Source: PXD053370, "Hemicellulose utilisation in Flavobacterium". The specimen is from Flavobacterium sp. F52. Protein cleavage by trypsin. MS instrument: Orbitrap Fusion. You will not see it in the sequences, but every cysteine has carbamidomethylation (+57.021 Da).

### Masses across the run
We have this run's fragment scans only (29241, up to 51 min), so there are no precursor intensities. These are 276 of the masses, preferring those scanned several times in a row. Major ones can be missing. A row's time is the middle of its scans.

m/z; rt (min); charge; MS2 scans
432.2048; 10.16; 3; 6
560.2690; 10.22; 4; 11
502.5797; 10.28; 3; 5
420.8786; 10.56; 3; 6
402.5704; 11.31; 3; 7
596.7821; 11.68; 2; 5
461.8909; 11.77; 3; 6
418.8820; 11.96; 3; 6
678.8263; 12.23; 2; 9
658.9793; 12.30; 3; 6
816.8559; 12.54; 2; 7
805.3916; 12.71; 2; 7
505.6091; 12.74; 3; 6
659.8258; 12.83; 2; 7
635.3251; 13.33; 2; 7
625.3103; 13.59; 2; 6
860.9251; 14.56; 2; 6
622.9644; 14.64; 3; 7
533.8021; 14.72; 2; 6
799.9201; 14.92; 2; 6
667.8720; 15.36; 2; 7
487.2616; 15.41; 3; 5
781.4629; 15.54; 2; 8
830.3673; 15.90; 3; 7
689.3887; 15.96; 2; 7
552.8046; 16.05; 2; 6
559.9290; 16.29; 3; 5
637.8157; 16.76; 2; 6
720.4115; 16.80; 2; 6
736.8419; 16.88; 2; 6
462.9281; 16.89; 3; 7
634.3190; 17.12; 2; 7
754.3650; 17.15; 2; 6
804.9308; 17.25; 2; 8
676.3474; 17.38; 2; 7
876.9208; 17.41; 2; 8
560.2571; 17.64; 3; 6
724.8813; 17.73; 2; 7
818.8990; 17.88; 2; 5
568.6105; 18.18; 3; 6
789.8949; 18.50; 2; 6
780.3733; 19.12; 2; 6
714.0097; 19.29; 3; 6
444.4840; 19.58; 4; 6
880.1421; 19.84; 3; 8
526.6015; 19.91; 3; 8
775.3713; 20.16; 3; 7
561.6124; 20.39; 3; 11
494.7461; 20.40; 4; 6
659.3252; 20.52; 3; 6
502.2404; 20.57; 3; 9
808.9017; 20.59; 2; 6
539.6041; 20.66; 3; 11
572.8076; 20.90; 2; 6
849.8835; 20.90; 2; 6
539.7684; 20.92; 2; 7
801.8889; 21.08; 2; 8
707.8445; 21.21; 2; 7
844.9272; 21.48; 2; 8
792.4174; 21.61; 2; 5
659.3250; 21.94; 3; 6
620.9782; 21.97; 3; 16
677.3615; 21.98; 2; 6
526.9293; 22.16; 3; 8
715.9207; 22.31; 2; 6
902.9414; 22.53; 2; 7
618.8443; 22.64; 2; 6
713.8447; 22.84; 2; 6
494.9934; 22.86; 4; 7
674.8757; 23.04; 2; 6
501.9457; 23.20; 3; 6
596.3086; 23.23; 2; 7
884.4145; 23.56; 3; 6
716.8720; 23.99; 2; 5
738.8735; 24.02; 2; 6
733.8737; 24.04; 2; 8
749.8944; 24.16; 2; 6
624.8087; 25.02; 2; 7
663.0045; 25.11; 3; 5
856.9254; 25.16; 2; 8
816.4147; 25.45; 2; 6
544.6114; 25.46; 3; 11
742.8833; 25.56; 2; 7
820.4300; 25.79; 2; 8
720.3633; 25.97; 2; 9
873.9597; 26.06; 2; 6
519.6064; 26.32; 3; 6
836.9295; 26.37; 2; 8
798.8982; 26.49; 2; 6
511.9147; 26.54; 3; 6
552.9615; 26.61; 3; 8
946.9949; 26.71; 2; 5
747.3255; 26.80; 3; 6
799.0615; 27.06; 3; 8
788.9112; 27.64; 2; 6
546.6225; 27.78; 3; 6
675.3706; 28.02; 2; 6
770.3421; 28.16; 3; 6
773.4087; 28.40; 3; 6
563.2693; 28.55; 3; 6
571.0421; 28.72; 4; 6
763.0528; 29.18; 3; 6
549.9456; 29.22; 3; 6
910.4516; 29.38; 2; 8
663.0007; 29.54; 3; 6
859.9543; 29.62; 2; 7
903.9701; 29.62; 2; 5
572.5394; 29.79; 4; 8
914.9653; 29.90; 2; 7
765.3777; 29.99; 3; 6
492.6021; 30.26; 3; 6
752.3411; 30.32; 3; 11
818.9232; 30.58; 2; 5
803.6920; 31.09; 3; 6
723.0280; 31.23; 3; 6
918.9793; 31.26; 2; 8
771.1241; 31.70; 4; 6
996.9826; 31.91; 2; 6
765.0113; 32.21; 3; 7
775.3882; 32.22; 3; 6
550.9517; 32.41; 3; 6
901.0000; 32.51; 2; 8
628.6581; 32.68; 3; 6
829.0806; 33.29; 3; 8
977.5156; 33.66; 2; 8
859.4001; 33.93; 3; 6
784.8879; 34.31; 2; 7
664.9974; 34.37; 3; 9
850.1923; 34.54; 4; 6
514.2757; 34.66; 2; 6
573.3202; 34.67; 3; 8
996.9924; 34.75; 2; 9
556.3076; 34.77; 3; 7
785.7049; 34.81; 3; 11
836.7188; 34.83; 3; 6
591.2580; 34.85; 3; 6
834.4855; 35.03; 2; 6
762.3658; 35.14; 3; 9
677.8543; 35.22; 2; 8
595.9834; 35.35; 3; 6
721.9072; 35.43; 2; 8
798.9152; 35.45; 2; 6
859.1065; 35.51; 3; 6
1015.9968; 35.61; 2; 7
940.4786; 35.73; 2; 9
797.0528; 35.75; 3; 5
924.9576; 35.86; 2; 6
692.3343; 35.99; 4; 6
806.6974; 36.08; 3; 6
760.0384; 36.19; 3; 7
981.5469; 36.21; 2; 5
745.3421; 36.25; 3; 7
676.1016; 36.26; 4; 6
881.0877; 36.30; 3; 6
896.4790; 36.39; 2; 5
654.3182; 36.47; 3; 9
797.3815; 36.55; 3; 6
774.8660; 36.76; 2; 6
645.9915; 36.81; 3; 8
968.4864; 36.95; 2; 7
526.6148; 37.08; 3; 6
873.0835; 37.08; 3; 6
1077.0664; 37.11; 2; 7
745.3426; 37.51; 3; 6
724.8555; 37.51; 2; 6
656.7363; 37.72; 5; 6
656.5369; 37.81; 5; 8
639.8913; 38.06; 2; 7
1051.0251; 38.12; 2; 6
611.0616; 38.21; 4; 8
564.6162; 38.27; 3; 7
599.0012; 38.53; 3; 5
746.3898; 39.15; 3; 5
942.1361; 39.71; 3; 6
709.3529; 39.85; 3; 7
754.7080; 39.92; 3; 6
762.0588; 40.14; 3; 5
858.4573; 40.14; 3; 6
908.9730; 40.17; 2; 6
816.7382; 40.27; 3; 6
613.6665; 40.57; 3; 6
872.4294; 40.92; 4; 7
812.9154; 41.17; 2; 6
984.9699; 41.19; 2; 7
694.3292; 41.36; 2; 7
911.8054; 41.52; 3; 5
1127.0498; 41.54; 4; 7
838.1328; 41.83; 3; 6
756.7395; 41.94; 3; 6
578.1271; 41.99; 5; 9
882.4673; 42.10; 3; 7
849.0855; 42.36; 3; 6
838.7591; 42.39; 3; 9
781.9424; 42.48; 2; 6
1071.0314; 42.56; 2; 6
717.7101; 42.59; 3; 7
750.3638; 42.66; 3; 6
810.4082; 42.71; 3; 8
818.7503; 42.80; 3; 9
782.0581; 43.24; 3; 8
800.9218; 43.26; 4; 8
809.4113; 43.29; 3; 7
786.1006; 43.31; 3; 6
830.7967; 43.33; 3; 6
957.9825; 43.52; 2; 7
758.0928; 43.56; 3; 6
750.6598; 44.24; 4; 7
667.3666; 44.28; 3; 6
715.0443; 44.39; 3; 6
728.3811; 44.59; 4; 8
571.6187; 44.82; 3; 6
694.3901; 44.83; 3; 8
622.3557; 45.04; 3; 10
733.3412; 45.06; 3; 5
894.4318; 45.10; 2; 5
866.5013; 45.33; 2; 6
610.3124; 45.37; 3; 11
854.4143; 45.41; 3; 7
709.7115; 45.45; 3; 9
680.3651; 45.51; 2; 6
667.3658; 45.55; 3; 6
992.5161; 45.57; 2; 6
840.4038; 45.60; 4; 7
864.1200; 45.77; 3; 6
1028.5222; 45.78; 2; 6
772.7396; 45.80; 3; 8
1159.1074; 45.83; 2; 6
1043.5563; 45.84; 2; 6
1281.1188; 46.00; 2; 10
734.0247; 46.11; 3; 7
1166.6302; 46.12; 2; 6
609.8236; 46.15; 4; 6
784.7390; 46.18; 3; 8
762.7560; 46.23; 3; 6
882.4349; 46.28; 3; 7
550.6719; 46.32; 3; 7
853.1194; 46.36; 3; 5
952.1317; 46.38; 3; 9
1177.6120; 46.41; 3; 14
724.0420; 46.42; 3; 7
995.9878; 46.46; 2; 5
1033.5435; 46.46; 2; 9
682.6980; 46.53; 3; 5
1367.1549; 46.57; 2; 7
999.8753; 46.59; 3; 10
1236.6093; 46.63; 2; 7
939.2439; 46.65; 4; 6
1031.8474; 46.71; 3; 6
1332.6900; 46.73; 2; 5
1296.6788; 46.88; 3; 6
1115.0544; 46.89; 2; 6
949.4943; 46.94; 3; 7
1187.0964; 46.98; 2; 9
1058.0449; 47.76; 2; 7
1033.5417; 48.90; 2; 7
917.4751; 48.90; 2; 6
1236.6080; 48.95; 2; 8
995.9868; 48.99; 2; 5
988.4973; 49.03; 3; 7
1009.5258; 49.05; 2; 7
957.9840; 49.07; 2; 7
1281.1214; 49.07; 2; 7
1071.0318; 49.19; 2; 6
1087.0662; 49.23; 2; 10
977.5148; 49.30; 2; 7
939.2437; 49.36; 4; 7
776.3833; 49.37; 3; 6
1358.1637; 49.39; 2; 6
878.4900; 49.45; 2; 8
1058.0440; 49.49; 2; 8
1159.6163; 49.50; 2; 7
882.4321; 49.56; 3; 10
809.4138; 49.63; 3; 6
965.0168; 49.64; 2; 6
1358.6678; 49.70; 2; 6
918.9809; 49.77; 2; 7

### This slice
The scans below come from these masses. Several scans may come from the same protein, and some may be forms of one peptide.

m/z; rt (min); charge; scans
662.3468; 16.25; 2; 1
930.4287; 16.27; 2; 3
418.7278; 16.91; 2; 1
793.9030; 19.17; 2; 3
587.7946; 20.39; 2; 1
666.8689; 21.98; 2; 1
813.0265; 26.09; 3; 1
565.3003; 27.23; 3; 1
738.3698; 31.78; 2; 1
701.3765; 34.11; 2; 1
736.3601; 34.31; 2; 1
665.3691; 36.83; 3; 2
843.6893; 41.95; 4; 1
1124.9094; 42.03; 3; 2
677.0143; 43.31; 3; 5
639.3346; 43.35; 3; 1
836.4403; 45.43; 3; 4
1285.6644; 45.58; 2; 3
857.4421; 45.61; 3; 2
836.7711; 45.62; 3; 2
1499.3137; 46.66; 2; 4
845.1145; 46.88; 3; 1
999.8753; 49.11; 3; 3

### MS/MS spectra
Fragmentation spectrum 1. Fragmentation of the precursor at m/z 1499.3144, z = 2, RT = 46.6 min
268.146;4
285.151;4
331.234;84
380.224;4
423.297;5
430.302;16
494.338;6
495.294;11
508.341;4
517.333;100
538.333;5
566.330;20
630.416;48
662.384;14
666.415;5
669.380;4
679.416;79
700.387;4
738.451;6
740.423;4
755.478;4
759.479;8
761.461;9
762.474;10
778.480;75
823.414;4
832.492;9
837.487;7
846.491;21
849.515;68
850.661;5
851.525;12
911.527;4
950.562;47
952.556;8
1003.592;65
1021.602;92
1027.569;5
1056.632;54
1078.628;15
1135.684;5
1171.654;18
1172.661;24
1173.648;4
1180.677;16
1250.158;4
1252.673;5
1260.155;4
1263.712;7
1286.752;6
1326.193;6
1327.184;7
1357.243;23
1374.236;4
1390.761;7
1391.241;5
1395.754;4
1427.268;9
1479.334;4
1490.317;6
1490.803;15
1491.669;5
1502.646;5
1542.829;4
Peaks accounted for: y_3 +LAK = 331.23; y_4 +V = 430.30; y_5 +S = 517.33; y_6 +I = 630.42; y_8 +SE = 846.49; y_10 +PL = 1056.63; y_11 +D = 1171.65; y_27 2+ = 1357.24; b_3 +GNI = 285.15; b_5 +PI = 495.29; b_6 +A = 566.33; b_7 +I = 679.42; b_8 +V = 778.48; b_9 +A = 849.52; b_10 +T = 950.56; b_11 +A = 1021.60; b_12 +G = 1078.63; b_15 +TTD = 1395.75; b_16 +F = 1542.83; b_7-NH3 = 662.38; b_8-NH3 = 761.46; b_9-NH3 = 832.49; b_11-H2O = 1003.59; b_14-NH3 = 1263.71; a_6 = 538.33; precursor-H2O 2+ = 1490.32; precursor-NH3 2+ = 1490.80; y_11 13C = 1172.66
Sequence: GNIPIAIVATAGTTDFGNIDPLSEISVLAK
Assignment confidence: almost certain
Alternatives: none in contention

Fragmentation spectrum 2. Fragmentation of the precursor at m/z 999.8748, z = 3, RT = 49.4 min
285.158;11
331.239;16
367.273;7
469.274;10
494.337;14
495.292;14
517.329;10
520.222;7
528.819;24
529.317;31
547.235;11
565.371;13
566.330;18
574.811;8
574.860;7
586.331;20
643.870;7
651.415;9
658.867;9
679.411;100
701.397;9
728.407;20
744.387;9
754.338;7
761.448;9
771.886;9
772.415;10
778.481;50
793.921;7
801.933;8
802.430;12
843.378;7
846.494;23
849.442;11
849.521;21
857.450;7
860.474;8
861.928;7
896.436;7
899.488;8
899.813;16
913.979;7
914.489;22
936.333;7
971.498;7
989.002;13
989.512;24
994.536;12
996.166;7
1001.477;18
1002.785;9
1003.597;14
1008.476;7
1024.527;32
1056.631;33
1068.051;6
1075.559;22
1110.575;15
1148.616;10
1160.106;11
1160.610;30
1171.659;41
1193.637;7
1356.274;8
Same neutral mass as scan 1, in a different charge state, but 3 min later. Recurring here: that scan's b_6, b_7, b_8, b_9, y_5, y_8, y_10 and y_11.
Peaks accounted for: y_5 = 517.33; y_8 +SEI = 846.49; y_10 +PL = 1056.63; y_10 2+ = 528.82; y_11 +D = 1171.66; y_11 2+ = 586.33; y_14 2+ +GNI = 728.41; y_15 2+ +F = 801.93; y_19 2+ = 989.00; y_20 2+ +A = 1024.53; y_22 2+ +AT = 1110.58; y_23 2+ +V = 1160.11; b_3 +GNI = 285.16; b_5 +PI = 495.29; b_6 +A = 566.33; b_7 +I = 679.41; b_8 +V = 778.48; b_9 +A = 849.52; b_8-NH3 = 761.45; b_11-H2O = 1003.60; a_7 = 651.42; int(PIAIV) = 494.34; int(PIAIVA) = 565.37; y_10 2+ 13C = 529.32; y_15 2+ 13C = 802.43; y_19 2+ 13C = 989.51
Sequence: GNIPIAIVATAGTTDFGNIDPLSEISVLAK
Assignment confidence: almost certain
Alternatives: none in contention

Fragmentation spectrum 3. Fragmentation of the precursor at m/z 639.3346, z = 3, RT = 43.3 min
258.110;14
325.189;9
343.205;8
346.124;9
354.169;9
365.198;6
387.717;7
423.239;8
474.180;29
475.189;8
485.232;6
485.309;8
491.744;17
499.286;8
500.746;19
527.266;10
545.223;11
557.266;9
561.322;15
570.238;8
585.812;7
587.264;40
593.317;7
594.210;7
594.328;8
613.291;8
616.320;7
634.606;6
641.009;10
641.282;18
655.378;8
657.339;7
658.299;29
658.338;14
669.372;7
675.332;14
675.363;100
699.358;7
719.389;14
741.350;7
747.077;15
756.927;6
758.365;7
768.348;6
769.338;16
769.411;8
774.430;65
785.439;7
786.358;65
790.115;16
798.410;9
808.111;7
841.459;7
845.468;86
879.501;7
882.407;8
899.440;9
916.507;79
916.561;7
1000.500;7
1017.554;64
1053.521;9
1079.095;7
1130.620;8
Peaks accounted for: y_5 = 561.32; y_6 +N = 675.36; y_7 +V = 774.43; y_7 2+ = 387.72; y_8 +A = 845.47; y_8 2+ = 423.24; y_9 +A = 916.51; y_10 +T = 1017.55; y_11 +I = 1130.62; b_3 +TDE = 346.12; b_4 +Q = 474.18; b_5 +L = 587.26; b_6 +A = 658.30; b_7 +Q = 786.36; b_8 +I = 899.44; b_9 +T = 1000.50; y_6-NH3 = 658.34; y_16-H2O 2+ = 841.46; b_5-NH3 = 570.24; b_6-NH3 = 641.28; b_7-H2O = 768.35; b_7-NH3 = 769.34; b_8-NH3 = 882.41; b_10-H2O = 1053.52; a_7 = 758.37
Sequence: TDEQLAQITAAVNELTAK
Assignment confidence: almost certain
Alternatives: none in contention

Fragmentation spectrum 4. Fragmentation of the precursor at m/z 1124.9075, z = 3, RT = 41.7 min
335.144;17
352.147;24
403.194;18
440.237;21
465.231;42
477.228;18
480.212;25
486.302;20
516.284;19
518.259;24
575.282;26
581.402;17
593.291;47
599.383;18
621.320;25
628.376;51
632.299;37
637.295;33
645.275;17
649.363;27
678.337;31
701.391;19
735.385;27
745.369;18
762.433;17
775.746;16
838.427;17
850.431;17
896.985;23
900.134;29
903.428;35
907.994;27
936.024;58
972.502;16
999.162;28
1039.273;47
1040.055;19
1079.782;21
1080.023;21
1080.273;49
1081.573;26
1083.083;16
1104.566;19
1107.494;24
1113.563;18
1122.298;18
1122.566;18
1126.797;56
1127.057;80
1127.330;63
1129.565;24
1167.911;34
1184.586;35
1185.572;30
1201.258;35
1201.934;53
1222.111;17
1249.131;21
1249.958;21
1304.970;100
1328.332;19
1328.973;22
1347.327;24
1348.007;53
Peaks accounted for: y_4 = 486.30; y_5 +I = 599.38; y_10 = 1104.57; y_11 2+ +H = 621.32; y_13 2+ +GG = 678.34; y_23 2+ = 1184.59; b_4 = 465.23; b_6 +LA = 649.36; b_7 +L = 762.43; y_22-H2O 2+ = 1127.06
Sequence: TYLSLALDKPAN(+0.98)DISAMVIGGHGDTTMIPLTR
Assignment confidence: about even
Alternatives: none in contention
Protein: Malate dehydrogenase (mdh, A0AAC9GGR4, Flavobacterium anhuiense), if the peptide is right

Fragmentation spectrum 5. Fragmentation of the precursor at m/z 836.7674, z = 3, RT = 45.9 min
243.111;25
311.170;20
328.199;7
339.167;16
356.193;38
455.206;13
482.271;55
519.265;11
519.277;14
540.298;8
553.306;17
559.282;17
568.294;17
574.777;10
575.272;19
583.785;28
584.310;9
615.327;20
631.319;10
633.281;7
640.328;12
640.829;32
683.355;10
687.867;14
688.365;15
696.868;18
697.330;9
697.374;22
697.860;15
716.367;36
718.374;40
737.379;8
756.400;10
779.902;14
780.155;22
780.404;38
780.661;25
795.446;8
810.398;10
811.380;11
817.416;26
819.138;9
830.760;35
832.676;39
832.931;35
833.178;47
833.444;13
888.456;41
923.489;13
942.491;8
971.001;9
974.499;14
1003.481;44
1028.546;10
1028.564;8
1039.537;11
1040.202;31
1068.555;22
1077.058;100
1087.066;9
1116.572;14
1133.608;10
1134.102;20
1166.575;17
Peaks accounted for: y_4 = 482.27; y_5 +A = 553.31; y_6 +Y = 716.37; y_7 +T = 817.42; y_8 +A = 888.46; y_9 +N(+0.98) = 1003.48; y_10 +I = 1116.57; y_11 2+ +L = 615.33; y_17 2+ = 971.00; y_18 2+ +D = 1028.55; y_19 2+ +P = 1077.06; y_19 3+ = 718.37; y_20 2+ +I = 1133.61; b_2 +QN = 243.11; b_3 +I = 356.19; b_7 = 810.40; b_8 +L = 923.49; b_10 +NE = 1166.58; y_19-NH3 2+ = 1068.56; b_3-NH3 = 339.17; a_3 = 328.20; precursor-H2O 3+ = 830.76; int(PDELL) = 568.29; y_20 2+ 13C = 1134.10
Sequence: QNIPDELLNEILIN(+0.98)ATYAPTHK
Assignment confidence: almost certain
Alternatives: none in contention

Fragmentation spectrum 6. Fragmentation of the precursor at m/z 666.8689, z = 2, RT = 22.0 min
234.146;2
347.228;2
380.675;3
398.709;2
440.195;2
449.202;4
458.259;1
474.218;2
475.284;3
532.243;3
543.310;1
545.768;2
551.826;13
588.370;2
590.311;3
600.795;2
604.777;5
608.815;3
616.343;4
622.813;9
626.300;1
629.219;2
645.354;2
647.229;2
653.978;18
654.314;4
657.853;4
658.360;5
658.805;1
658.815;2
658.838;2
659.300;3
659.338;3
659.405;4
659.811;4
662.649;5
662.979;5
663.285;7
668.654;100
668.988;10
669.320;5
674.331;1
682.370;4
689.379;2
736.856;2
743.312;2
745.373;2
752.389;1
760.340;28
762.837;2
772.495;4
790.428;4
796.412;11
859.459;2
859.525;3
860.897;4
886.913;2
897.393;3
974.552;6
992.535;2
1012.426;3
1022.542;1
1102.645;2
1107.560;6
Peaks accounted for: y_2 +SK = 234.15; y_3 +L = 347.23; y_4 +Q = 475.28; y_5 +I = 588.37; y_6 +A = 659.41; y_7 +L = 772.50; y_8 +S = 859.53; y_9 +D = 974.55; y_10 +K = 1102.65; y_10 2+ = 551.83; y_11 2+ +E = 616.34; b_4 = 474.22; b_6 +SL = 674.33; b_7 +A = 745.37; y_4-NH3 = 458.26; y_10-NH3 2+ = 543.31; precursor-NH3 2+ = 658.36
Sequence: TEKDSLAIQLSK
Assignment confidence: almost certain
Alternatives: none in contention
Protein: DNA recombination protein RmuC (rmuC, A0AAC9D2Z8, Flavobacterium anhuiense)

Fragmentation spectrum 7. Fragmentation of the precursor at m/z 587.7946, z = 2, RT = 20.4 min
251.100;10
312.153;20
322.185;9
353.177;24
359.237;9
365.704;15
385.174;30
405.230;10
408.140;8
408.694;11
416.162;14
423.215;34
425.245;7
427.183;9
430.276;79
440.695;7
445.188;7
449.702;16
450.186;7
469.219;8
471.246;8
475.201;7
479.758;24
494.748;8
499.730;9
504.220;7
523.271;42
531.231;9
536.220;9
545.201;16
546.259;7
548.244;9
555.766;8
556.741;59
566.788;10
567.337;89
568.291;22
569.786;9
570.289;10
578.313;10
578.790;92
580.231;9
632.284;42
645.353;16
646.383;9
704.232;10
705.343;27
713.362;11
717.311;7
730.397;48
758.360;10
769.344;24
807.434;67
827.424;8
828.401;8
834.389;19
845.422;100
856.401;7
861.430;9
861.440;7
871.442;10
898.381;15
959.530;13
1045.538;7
Peaks accounted for: y_3 +ALR = 359.24; y_4 +A = 430.28; y_5 +H = 567.34; y_6 +Y = 730.40; y_6 2+ = 365.70; y_7 +D = 845.42; y_7 2+ = 423.22; y_8 2+ +I = 479.76; y_9 +S = 1045.54; y_9 2+ = 523.27; b_4 = 445.19; y_7-NH3 = 828.40; y_8-NH3 2+ = 471.25; b_3-H2O = 312.15; b_4-H2O = 427.18; precursor-H2O 2+ = 578.79
Sequence: ESIDYHAALR
Assignment confidence: almost certain
Alternatives: none in contention
Protein: DNA recombination protein RmuC (rmuC, A0AAC9D2Z8, Flavobacterium anhuiense)

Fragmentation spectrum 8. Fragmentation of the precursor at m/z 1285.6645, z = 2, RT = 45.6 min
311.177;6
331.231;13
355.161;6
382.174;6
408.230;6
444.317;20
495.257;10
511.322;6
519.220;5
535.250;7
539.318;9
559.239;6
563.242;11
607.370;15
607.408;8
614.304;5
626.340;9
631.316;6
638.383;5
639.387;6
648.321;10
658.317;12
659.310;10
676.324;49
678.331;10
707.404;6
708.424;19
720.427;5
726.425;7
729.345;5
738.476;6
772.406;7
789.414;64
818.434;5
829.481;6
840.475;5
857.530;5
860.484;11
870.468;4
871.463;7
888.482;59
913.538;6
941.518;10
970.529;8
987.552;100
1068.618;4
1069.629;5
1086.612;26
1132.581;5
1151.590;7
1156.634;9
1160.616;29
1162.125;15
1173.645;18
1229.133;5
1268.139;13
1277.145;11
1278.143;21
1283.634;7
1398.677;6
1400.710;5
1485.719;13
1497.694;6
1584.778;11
Peaks accounted for: y_3 +ALK = 331.23; y_4 +L = 444.32; y_5 +Y = 607.37; y_6 +T = 708.42; y_11 = 1283.63; y_21 2+ = 1160.62; b_5 = 563.24; b_6 +I = 676.32; b_7 +I = 789.41; b_8 +V = 888.48; b_9 +V = 987.55; b_10 +V = 1086.61; b_11 +S = 1173.65; y_21-H2O 2+ = 1151.59; b_6-H2O = 658.32; b_6-NH3 = 659.31; b_8-H2O = 870.47; b_8-NH3 = 871.46; b_9-NH3 = 970.53; b_10-H2O = 1068.62; b_11-NH3 = 1156.63; a_5 = 535.25; a_8 = 860.48; precursor-NH3 2+ = 1277.15; int(PNTII) = 539.32; int(PNTIIV) = 638.38; b_10-H2O 13C = 1069.63
Sequence: YSPNTIIVVVSNPMDTMTYLALK
Assignment confidence: almost certain
Alternatives: none in contention
Protein: Malate dehydrogenase (mdh, A0AAC9GGR4, Flavobacterium anhuiense)

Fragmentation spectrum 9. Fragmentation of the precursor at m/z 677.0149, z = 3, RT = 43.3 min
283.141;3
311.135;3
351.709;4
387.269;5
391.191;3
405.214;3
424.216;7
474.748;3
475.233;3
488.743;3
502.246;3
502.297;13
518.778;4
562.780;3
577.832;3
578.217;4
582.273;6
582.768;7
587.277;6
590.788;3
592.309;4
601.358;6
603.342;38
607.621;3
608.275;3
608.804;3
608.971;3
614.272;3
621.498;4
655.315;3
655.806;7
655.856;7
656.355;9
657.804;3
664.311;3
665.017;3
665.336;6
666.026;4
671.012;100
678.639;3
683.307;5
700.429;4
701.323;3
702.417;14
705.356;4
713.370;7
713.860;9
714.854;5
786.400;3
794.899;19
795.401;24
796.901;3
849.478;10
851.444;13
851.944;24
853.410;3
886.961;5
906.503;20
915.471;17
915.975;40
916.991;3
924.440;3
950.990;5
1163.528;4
Peaks accounted for: y_3 +LVR = 387.27; y_4 +D = 502.30; y_5 +T = 603.34; y_6 +V = 702.42; y_6 2+ = 351.71; y_7 +F = 849.48; y_8 +G = 906.50; y_11 2+ +KFE = 655.86; y_12 2+ +D = 713.37; y_13 2+ +Y = 794.90; y_14 2+ +L = 851.44; y_15 2+ +A = 886.96; y_16 2+ +G = 915.47; y_17 2+ +A = 950.99; b_8 2+ = 424.22; b_11 2+ +FEG = 590.79; b_12 2+ +F = 664.31; b_13 2+ +V = 713.86; b_4-NH3 = 311.14; b_6-NH3 = 587.28; b_7-H2O = 701.32; b_9-H2O 2+ = 488.74; b_11-NH3 = 1163.53; b_11-NH3 2+ = 582.27; b_12-H2O 2+ = 655.32; b_12-NH3 2+ = 655.81; precursor-H2O 3+ = 671.01; int(KFE) = 405.21; y_11 2+ 13C = 656.36; y_13 2+ 13C = 795.40; y_14 2+ 13C = 851.94
Sequence: QAGALYDKFEGFVTDLVR
Assignment confidence: almost certain
Alternatives: none in contention
Protein: DNA recombination protein RmuC (rmuC, A0AAC9D2Z8, Flavobacterium anhuiense)

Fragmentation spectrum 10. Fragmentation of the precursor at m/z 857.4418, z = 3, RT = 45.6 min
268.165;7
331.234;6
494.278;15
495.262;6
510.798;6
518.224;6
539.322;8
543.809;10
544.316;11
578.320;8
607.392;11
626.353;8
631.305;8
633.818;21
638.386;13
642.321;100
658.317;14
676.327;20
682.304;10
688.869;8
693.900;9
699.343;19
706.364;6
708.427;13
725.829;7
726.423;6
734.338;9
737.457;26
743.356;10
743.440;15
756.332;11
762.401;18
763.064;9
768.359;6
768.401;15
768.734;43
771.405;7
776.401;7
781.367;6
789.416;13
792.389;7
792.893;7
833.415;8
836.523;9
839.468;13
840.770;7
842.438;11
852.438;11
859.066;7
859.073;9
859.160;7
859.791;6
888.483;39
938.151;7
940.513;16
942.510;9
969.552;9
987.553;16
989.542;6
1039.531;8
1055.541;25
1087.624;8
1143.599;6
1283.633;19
Same neutral mass as scan 8, at another charge and at about the same time. Shared peaks include that scan's b_6, b_7, b_8, b_9, y_3, y_6 and y_11.
Peaks accounted for: y_3 +ALK = 331.23; y_6 +TYL = 708.43; y_7 +M = 839.47; y_8 +T = 940.51; y_9 +D = 1055.54; y_11 +PM = 1283.63; y_11 2+ = 642.32; y_12 2+ +N = 699.34; y_14 2+ +VS = 792.39; b_6 = 676.33; b_7 +I = 789.42; b_8 +V = 888.48; b_9 +V = 987.55; y_13-NH3 2+ = 734.34; y_15-NH3 2+ = 833.42; b_6-H2O = 658.32; b_7-H2O = 771.41; b_9-H2O = 969.55; int(PNTIIV) = 638.39; y_14 2+ 13C = 792.89
Sequence: YSPNTIIVVVSNPMDTMTYLALK
Assignment confidence: almost certain
Alternatives: none in contention
Protein: Malate dehydrogenase (mdh, A0AAC9GGR4, Flavobacterium anhuiense)

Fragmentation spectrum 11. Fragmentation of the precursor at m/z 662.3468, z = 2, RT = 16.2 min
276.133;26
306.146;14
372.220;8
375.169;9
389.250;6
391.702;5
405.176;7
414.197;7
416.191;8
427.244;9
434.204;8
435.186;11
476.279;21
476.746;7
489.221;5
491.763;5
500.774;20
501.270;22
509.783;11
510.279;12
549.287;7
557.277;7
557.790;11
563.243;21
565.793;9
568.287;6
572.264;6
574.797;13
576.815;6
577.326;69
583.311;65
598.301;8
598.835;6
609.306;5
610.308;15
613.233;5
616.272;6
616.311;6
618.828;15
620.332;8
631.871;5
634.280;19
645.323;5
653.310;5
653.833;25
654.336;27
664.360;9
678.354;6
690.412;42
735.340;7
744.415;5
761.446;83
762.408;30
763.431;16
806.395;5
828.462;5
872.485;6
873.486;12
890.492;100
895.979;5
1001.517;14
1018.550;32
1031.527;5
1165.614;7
Peaks accounted for: y_3 +NKK = 389.25; y_4 +S = 476.28; y_5 +T = 577.33; y_6 +I = 690.41; y_7 +A = 761.45; y_8 +E = 890.49; y_9 +Q = 1018.55; y_9 2+ = 509.78; y_10 +F = 1165.61; y_10 2+ = 583.31; y_11 2+ +A = 618.83; b_3 +SAF = 306.15; b_4 +Q = 434.20; b_5 +E = 563.24; b_6 +A = 634.28; y_3-NH3 = 372.22; y_7-NH3 = 744.42; y_8-H2O = 872.49; y_9-NH3 = 1001.52; y_9-H2O 2+ = 500.77; y_9-NH3 2+ = 501.27; y_10-NH3 2+ = 574.80; y_11-NH3 2+ = 610.31; b_4-H2O = 416.19; b_6-H2O = 616.27; precursor-NH3 2+ = 653.83; int(FQ) = 276.13; int(FQE) = 405.18; y_9 2+ 13C = 510.28; precursor-NH3 2+ 13C = 654.34
Sequence: SAFQEAITSNKK
Assignment confidence: almost certain
Alternatives: none in contention

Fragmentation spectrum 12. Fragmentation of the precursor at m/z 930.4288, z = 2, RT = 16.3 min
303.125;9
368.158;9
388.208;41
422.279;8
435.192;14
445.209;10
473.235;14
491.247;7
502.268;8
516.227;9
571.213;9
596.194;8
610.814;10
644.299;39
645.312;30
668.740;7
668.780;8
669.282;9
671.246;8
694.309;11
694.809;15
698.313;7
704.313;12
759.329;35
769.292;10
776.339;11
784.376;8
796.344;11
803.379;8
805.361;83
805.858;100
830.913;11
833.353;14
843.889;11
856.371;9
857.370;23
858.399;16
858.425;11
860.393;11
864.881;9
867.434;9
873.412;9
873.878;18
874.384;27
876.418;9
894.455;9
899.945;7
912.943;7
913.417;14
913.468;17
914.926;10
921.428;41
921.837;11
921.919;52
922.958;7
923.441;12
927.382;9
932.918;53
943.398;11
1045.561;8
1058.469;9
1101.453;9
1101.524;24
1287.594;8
Peaks accounted for: y_3 +YYK = 473.24; y_5 +GN = 644.30; y_6 +D = 759.33; y_7 +V = 858.40; y_9 +AE = 1058.47; y_14 2+ = 805.36; y_15 2+ +H = 873.88; b_3 +LHH = 388.21; b_8 = 873.41; b_10 +EV = 1101.52; b_13 2+ +DGN = 694.31; b_15 2+ +YY = 857.37; y_14-H2O 2+ = 796.34; y_15-H2O 2+ = 864.88; b_7-H2O = 784.38; precursor-H2O 2+ = 921.43; precursor-NH3 2+ = 921.92; b_13 2+ 13C = 694.81; y_14 2+ 13C = 805.86; y_15 2+ 13C = 874.38
Sequence: LHHGEEVAEVDGNYYK
Assignment confidence: almost certain
Alternatives: none in contention

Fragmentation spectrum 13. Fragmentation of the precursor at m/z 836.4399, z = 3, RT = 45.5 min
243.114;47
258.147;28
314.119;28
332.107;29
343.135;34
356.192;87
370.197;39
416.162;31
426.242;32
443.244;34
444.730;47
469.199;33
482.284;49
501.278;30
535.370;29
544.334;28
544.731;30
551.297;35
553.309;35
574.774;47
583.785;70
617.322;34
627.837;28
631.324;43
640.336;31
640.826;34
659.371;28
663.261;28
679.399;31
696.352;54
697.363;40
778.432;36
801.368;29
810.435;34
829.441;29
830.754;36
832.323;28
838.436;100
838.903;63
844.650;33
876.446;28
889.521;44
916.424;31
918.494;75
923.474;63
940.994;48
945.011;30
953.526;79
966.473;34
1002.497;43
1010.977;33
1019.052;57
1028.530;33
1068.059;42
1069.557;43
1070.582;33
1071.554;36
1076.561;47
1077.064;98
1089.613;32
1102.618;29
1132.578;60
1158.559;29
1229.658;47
Compared with scan 5, the neutral mass is about 0.98 Da lighter. The peaks in common include scan 5's b_3, b_8 and y_5. Shifted by that mass, divided by the ion's charge: scan 5's y_9 to 1002.50, y_19 2+ to 1076.56.
Peaks accounted for: y_5 = 553.31; y_8 2+ +ATY = 444.73; y_9 +N = 1002.50; y_19 2+ = 1076.56; b_3 +QNI = 356.19; b_8 = 923.47; y_19-NH3 2+ = 1068.06; precursor-NH3 3+ = 830.75; y_19 2+ 13C = 1077.06
Sequence: QNIPDELLNEILINATYAPTHK
Assignment confidence: about even
Alternatives: none in contention

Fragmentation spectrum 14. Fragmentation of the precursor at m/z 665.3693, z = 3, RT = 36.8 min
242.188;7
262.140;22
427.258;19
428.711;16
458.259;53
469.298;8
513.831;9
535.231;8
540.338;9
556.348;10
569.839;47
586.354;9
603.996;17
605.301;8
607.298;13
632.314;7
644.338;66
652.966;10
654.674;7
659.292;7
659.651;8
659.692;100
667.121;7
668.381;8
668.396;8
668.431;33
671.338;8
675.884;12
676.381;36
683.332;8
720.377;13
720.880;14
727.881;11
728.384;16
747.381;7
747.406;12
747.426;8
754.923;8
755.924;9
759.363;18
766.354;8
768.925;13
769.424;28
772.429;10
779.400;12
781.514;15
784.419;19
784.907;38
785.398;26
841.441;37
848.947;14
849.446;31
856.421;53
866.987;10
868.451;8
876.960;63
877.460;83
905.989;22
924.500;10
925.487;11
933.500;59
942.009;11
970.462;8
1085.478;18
Peaks accounted for: y_2 +DK = 262.14; y_4 +PV = 458.26; y_5 +W = 644.34; y_6 +D = 759.36; y_7 +P = 856.42; y_7 2+ = 428.71; y_8 +N = 970.46; y_9 +D = 1085.48; y_10 2+ +K = 607.30; y_12 2+ +IL = 720.38; y_13 2+ +E = 784.91; y_14 2+ +L = 841.44; y_15 2+ +A = 876.96; y_16 2+ +L = 933.50; b_2 +KL = 242.19; b_6 = 668.43; b_7 +L = 781.51; b_10 2+ +KDN = 569.84; b_12 2+ +PD = 675.88; b_13 2+ +W = 768.93; b_15 2+ +PV = 866.99; b_16 2+ +D = 924.50; y_15-NH3 2+ = 868.45; precursor-NH3 3+ = 659.69; int(LEIL) = 469.30; y_12 2+ 13C = 720.88; y_15 2+ 13C = 877.46
Sequence: KLALEILKDNPDWPVDK
Assignment confidence: almost certain
Alternatives: none in contention

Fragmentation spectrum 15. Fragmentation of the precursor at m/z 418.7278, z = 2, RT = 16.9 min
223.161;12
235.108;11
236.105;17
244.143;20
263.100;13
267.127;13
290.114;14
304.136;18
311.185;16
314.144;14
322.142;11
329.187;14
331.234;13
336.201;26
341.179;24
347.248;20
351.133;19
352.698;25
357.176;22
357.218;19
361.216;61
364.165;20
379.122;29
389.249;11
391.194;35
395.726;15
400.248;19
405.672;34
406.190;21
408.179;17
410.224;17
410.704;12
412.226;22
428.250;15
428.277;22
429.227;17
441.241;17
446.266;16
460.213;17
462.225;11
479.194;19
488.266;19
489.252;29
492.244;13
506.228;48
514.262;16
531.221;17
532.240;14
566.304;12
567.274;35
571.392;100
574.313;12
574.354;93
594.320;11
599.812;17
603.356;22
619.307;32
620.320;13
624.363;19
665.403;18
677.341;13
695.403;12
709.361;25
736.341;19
Peaks accounted for: y_3 +LAK = 331.23; y_4 +D = 446.27; y_5 +K = 574.35; y_6 2+ +F = 361.22; b_2 +DF = 263.10; b_3 +K = 391.19; b_4 +D = 506.23; b_5 +L = 619.31; y_4-H2O = 428.25; y_4-NH3 = 429.23; y_6-NH3 2+ = 352.70; a_2 = 235.11
Sequence: DFKDLAK
Assignment confidence: highly likely
Alternatives: none in contention

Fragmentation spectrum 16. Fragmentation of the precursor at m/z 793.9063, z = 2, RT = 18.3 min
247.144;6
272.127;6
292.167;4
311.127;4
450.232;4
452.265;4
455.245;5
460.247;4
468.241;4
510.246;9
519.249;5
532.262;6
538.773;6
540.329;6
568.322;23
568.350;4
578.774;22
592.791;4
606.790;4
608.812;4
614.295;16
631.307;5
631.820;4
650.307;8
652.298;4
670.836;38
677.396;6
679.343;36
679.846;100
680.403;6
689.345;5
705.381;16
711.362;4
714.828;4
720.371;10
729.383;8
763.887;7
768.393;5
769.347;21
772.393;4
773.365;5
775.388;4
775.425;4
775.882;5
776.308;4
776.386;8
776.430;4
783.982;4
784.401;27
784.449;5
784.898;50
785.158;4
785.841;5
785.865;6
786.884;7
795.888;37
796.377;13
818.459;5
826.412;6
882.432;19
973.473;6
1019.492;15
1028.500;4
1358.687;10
Peaks accounted for: y_4 = 519.25; y_6 +YS = 769.35; y_7 +I = 882.43; y_8 +H = 1019.49; y_8 2+ = 510.25; y_9 2+ +H = 578.77; y_10 2+ +A = 614.30; y_11 2+ +L = 670.84; y_12 2+ +V = 720.37; b_2 +FV = 247.14; b_5 +LAH = 568.32; b_6 +H = 705.38; b_7 +I = 818.46; y_12-H2O 2+ = 711.36; a_5 = 540.33; precursor-H2O 2+ = 784.90
Sequence: FVLAHHIYSQSER
Assignment confidence: almost certain
Alternatives: none in contention

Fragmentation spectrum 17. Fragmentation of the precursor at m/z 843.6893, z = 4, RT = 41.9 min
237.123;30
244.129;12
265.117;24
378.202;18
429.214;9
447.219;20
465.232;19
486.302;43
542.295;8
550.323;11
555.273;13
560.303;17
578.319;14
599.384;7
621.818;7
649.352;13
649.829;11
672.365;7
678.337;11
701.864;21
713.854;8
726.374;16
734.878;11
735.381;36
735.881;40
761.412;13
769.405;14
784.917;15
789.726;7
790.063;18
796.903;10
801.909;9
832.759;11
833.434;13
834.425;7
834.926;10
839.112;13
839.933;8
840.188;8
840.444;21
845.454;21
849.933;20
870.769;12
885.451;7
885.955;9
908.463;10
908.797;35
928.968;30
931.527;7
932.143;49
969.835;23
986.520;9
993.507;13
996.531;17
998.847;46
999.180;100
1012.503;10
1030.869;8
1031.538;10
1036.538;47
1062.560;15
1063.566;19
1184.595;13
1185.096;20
Peaks accounted for: y_4 = 486.30; y_5 +I = 599.38; y_12 2+ = 649.83; y_13 2+ +G = 678.34; y_14 2+ +I = 734.88; y_16 2+ +MV = 849.93; y_17 2+ +A = 885.45; y_18 2+ +S = 928.97; y_23 3+ = 789.73; y_25 3+ +DK = 870.77; y_26 3+ +L = 908.46; y_27 3+ +A = 932.14; y_28 3+ +L = 969.84; y_29 3+ +S = 998.85; y_30 3+ +L = 1036.54; b_2 +TY = 265.12; b_3 +L = 378.20; b_4 +S = 465.23; b_5 +L = 578.32; b_6 +A = 649.35; b_13 2+ = 701.86; b_4-H2O = 447.22; b_5-H2O = 560.30; a_2 = 237.12; a_5 = 550.32; int(DK) = 244.13; y_23 3+ 13C = 790.06; y_17 2+ 13C = 885.96; y_29 3+ 13C = 999.18
Sequence: TYLSLALDKPANDISAMVIGGHGDTTMIPLTR
Assignment confidence: almost certain
Alternatives: none in contention
Protein: Malate dehydrogenase (mdh, A0AAC9GGR4, Flavobacterium anhuiense)
Probable second peptide in the scan: KTGFIDVVAMPQTFGVATIYSASK (3+), giving y_5 = 555.27; b_7 = 761.41; y_7 = 769.41; y_8 = 840.44; b_9 = 931.53; y_10 = 996.53; b_10 = 1062.56

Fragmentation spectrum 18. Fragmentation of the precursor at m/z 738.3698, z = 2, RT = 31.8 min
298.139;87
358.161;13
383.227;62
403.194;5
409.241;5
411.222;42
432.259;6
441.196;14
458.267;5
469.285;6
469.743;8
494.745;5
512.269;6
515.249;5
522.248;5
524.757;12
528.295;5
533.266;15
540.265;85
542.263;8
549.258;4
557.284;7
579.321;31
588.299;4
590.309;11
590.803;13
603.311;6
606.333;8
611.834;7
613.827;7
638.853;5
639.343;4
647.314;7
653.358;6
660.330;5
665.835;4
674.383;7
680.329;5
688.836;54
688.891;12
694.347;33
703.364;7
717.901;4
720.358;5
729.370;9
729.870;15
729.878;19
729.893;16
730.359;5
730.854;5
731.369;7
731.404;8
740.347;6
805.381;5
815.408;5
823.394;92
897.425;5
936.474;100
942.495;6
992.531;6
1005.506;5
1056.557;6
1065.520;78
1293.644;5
Peaks accounted for: none
Sequence: no confident match

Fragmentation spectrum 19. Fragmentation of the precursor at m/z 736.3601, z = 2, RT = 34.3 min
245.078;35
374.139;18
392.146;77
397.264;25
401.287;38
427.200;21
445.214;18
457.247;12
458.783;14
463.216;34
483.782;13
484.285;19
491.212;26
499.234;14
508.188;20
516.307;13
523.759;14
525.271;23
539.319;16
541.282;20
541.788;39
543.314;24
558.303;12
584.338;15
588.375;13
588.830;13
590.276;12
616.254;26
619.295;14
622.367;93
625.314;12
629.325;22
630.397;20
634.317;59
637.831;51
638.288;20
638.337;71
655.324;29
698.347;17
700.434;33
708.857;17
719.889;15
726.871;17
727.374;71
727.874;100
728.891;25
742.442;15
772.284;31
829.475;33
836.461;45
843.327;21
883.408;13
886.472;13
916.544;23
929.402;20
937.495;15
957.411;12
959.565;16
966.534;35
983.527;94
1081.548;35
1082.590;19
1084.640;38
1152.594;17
Peaks accounted for: y_3 +LLR = 401.29; y_4 +D = 516.31; y_6 +AI = 700.43; y_7 +E = 829.48; y_8 +H = 966.53; y_9 +D = 1081.55; y_9 2+ = 541.28; y_10 +A = 1152.59; y_11 2+ +D = 634.32; b_7 = 772.28; b_8 +A = 843.33; y_11-H2O 2+ = 625.31
Sequence: GFDADHEAIDLLR
Assignment confidence: almost certain
Alternatives: none in contention

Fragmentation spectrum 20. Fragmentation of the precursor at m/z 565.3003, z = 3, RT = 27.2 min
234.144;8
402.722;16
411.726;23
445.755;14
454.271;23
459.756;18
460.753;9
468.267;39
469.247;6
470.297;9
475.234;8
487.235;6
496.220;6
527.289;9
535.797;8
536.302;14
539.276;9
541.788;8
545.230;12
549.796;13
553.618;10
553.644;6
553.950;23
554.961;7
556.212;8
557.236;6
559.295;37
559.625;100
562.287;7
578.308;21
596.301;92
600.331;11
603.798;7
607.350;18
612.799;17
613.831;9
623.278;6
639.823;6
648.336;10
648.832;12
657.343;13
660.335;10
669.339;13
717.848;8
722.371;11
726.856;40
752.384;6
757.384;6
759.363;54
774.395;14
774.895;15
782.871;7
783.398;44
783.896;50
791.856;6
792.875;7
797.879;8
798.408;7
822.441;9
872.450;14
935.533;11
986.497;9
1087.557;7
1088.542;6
Peaks accounted for: y_2 +SK = 234.14; y_5 +ASF = 539.28; y_6 +G = 596.30; y_7 +Y = 759.36; y_8 +L = 872.45; y_9 +N = 986.50; y_10 +T = 1087.56; y_11 2+ +H = 612.80; y_12 2+ +L = 669.34; y_13 2+ +D = 726.86; y_14 2+ +L = 783.40; b_4 = 470.30; b_5 +H = 607.35; b_7 +TN = 822.44; b_7 2+ = 411.73; b_8 +L = 935.53; b_8 2+ = 468.27; b_9 2+ +Y = 549.80; b_10 2+ +G = 578.31; b_11 2+ +A = 613.83; b_12 2+ +S = 657.34; b_14 2+ +FS = 774.40; y_11-H2O 2+ = 603.80; y_12-H2O 2+ = 660.34; y_13-H2O 2+ = 717.85; y_14-NH3 2+ = 774.90; b_7-H2O 2+ = 402.72; b_8-NH3 2+ = 459.76; b_12-H2O 2+ = 648.34; b_12-NH3 2+ = 648.83; b_13-NH3 2+ = 722.37; precursor-H2O 3+ = 559.30; precursor-NH3 3+ = 559.63; y_14 2+ 13C = 783.90
Sequence: KLDLHTNLYGASFSK
Assignment confidence: almost certain
Alternatives: none in contention

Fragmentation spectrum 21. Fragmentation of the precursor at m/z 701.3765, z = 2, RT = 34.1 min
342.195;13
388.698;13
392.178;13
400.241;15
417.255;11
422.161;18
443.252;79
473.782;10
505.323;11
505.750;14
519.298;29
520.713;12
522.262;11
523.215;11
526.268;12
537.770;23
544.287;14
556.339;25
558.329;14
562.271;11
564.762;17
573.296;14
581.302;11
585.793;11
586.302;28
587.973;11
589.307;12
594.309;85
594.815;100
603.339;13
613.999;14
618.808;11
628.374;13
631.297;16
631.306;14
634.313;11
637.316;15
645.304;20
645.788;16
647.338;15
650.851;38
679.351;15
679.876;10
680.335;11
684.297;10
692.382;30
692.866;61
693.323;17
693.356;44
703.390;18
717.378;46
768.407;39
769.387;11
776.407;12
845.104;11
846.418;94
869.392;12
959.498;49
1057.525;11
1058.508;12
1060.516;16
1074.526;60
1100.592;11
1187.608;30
Peaks accounted for: y_3 +NRK = 417.26; y_4 +W = 603.34; y_5 +N = 717.38; y_6 +E = 846.42; y_7 +L = 959.50; y_8 +D = 1074.53; y_8 2+ = 537.77; y_9 +L = 1187.61; y_9 2+ = 594.31; y_10 2+ +L = 650.85; b_4 = 443.25; b_5 +L = 556.34; y_4-NH3 = 586.30; y_9-NH3 2+ = 585.79; precursor-H2O 2+ = 692.38; precursor-NH3 2+ = 692.87; y_9 2+ 13C = 594.82
Sequence: TLLDLENWNRK
Assignment confidence: almost certain
Alternatives: none in contention

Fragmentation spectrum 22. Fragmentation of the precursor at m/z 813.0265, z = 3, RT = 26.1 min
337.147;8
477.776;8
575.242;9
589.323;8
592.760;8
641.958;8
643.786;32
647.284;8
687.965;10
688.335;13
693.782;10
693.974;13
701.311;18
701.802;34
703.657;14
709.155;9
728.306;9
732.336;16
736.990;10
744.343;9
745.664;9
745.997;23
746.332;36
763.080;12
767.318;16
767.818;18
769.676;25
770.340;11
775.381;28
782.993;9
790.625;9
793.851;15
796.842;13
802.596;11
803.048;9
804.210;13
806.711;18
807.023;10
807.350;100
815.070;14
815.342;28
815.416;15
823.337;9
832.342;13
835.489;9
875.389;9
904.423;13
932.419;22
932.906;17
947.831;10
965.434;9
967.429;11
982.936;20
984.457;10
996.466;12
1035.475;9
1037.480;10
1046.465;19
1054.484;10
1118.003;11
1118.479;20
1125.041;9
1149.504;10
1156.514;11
Peaks accounted for: y_7 = 775.38; y_8 +E = 904.42; y_9 +M = 1035.48; y_10 +N = 1149.50; y_11 2+ +H = 643.79; y_19 2+ = 1118.00; y_19 3+ = 745.66; b_5 = 575.24; b_8 +NYL = 965.43; b_12 2+ = 701.80; b_13 2+ +M = 767.32; y_13-NH3 2+ = 728.31; b_14-NH3 2+ = 823.34; precursor-H2O 3+ = 807.02; precursor-NH3 3+ = 807.35; b_13 2+ 13C = 767.82
Sequence: MAEDKNYLADHNMEWNGGSVR
Assignment confidence: highly likely
Alternatives: none in contention

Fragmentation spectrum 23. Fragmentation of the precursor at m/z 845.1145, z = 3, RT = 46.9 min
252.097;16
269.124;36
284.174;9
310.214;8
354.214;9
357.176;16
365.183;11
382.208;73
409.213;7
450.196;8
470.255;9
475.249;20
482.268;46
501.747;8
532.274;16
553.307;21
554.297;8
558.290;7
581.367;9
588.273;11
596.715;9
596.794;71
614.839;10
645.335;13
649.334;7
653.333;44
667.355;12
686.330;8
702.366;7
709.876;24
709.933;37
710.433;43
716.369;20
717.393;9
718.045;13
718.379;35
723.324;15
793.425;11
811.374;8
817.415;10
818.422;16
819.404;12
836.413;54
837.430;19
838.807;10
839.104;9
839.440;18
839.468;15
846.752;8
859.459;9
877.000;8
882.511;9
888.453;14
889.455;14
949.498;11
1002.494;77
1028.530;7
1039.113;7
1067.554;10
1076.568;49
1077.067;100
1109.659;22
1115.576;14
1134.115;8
Against scan 5, this peptide measures about 25.04 Da heavier. Recurring here: scan 5's y_4, y_5, y_6, y_7 and y_8.
Peaks accounted for: y_2 +HK = 284.17; y_4 +PT = 482.27; y_5 +A = 553.31; y_6 +Y = 716.37; y_7 +T = 817.42; y_7 2+ = 409.21; y_8 +A = 888.45; y_9 +N = 1002.49; y_9 2+ = 501.75; y_10 +I = 1115.58; y_10 2+ = 558.29; y_11 2+ +L = 614.84; y_19 2+ = 1076.57; y_19 3+ = 718.05; b_2 +(+26.02)-QN = 269.12; b_3 +I = 382.21; b_6 +PDE = 723.32; b_7 +L = 836.41; b_8 +L = 949.50; y_19-H2O 2+ = 1067.55; b_2-NH3 = 252.10; b_3-NH3 = 365.18; a_3 = 354.21; precursor-H2O 3+ = 839.10; precursor-NH3 3+ = 839.44; int(LNE) = 357.18; int(NATY) = 450.20; y_8 13C = 889.46; y_19 2+ 13C = 1077.07
Sequence: (+26.02)-QNIPDELLNEILINATYAPTHK
Assignment confidence: highly likely
Alternatives: none in contention

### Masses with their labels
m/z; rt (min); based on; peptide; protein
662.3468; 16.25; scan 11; SAFQEAITSNKK; -
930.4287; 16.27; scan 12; LHHGEEVAEVDGNYYK; -
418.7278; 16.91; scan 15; DFKDLAK; -
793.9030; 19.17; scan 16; FVLAHHIYSQSER; -
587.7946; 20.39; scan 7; ESIDYHAALR; rmuC
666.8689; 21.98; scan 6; TEKDSLAIQLSK; rmuC
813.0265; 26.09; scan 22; MAEDKNYLADHNMEWNGGSVR; -
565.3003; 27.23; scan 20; KLDLHTNLYGASFSK; -
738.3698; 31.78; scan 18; unknown; -
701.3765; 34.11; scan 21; TLLDLENWNRK; -
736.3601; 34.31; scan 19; GFDADHEAIDLLR; -
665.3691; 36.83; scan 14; KLALEILKDNPDWPVDK; -
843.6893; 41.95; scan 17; TYLSLALDKPANDISAMVIGGHGDTTMIPLTR; mdh
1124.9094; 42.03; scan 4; TYLSLALDKPAN(+0.98)DISAMVIGGHGDTTMIPLTR (uncertain); mdh, if the peptide is right
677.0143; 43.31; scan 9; QAGALYDKFEGFVTDLVR; rmuC
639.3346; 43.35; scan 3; TDEQLAQITAAVNELTAK; -
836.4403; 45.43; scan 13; QNIPDELLNEILINATYAPTHK (uncertain); -
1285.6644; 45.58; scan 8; YSPNTIIVVVSNPMDTMTYLALK; mdh
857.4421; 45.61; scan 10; YSPNTIIVVVSNPMDTMTYLALK; mdh
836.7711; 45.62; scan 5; QNIPDELLNEILIN(+0.98)ATYAPTHK; -
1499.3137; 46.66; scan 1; GNIPIAIVATAGTTDFGNIDPLSEISVLAK; -
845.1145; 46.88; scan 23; (+26.02)-QNIPDELLNEILINATYAPTHK; -
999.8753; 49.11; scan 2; GNIPIAIVATAGTTDFGNIDPLSEISVLAK; -

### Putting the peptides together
- Scans 6, 7 and 9: 3 peptides of DNA recombination protein RmuC (rmuC, A0AAC9D2Z8, Flavobacterium anhuiense). These scans cover residues 78-89, 166-175 and 378-395 of its 457 residues.
- Scans 8, 10 and 17: 2 peptides of Malate dehydrogenase (mdh, A0AAC9GGR4, Flavobacterium anhuiense). These scans cover residues 109-131 and 154-185 of its 311 residues. Scan 4 may belong here too.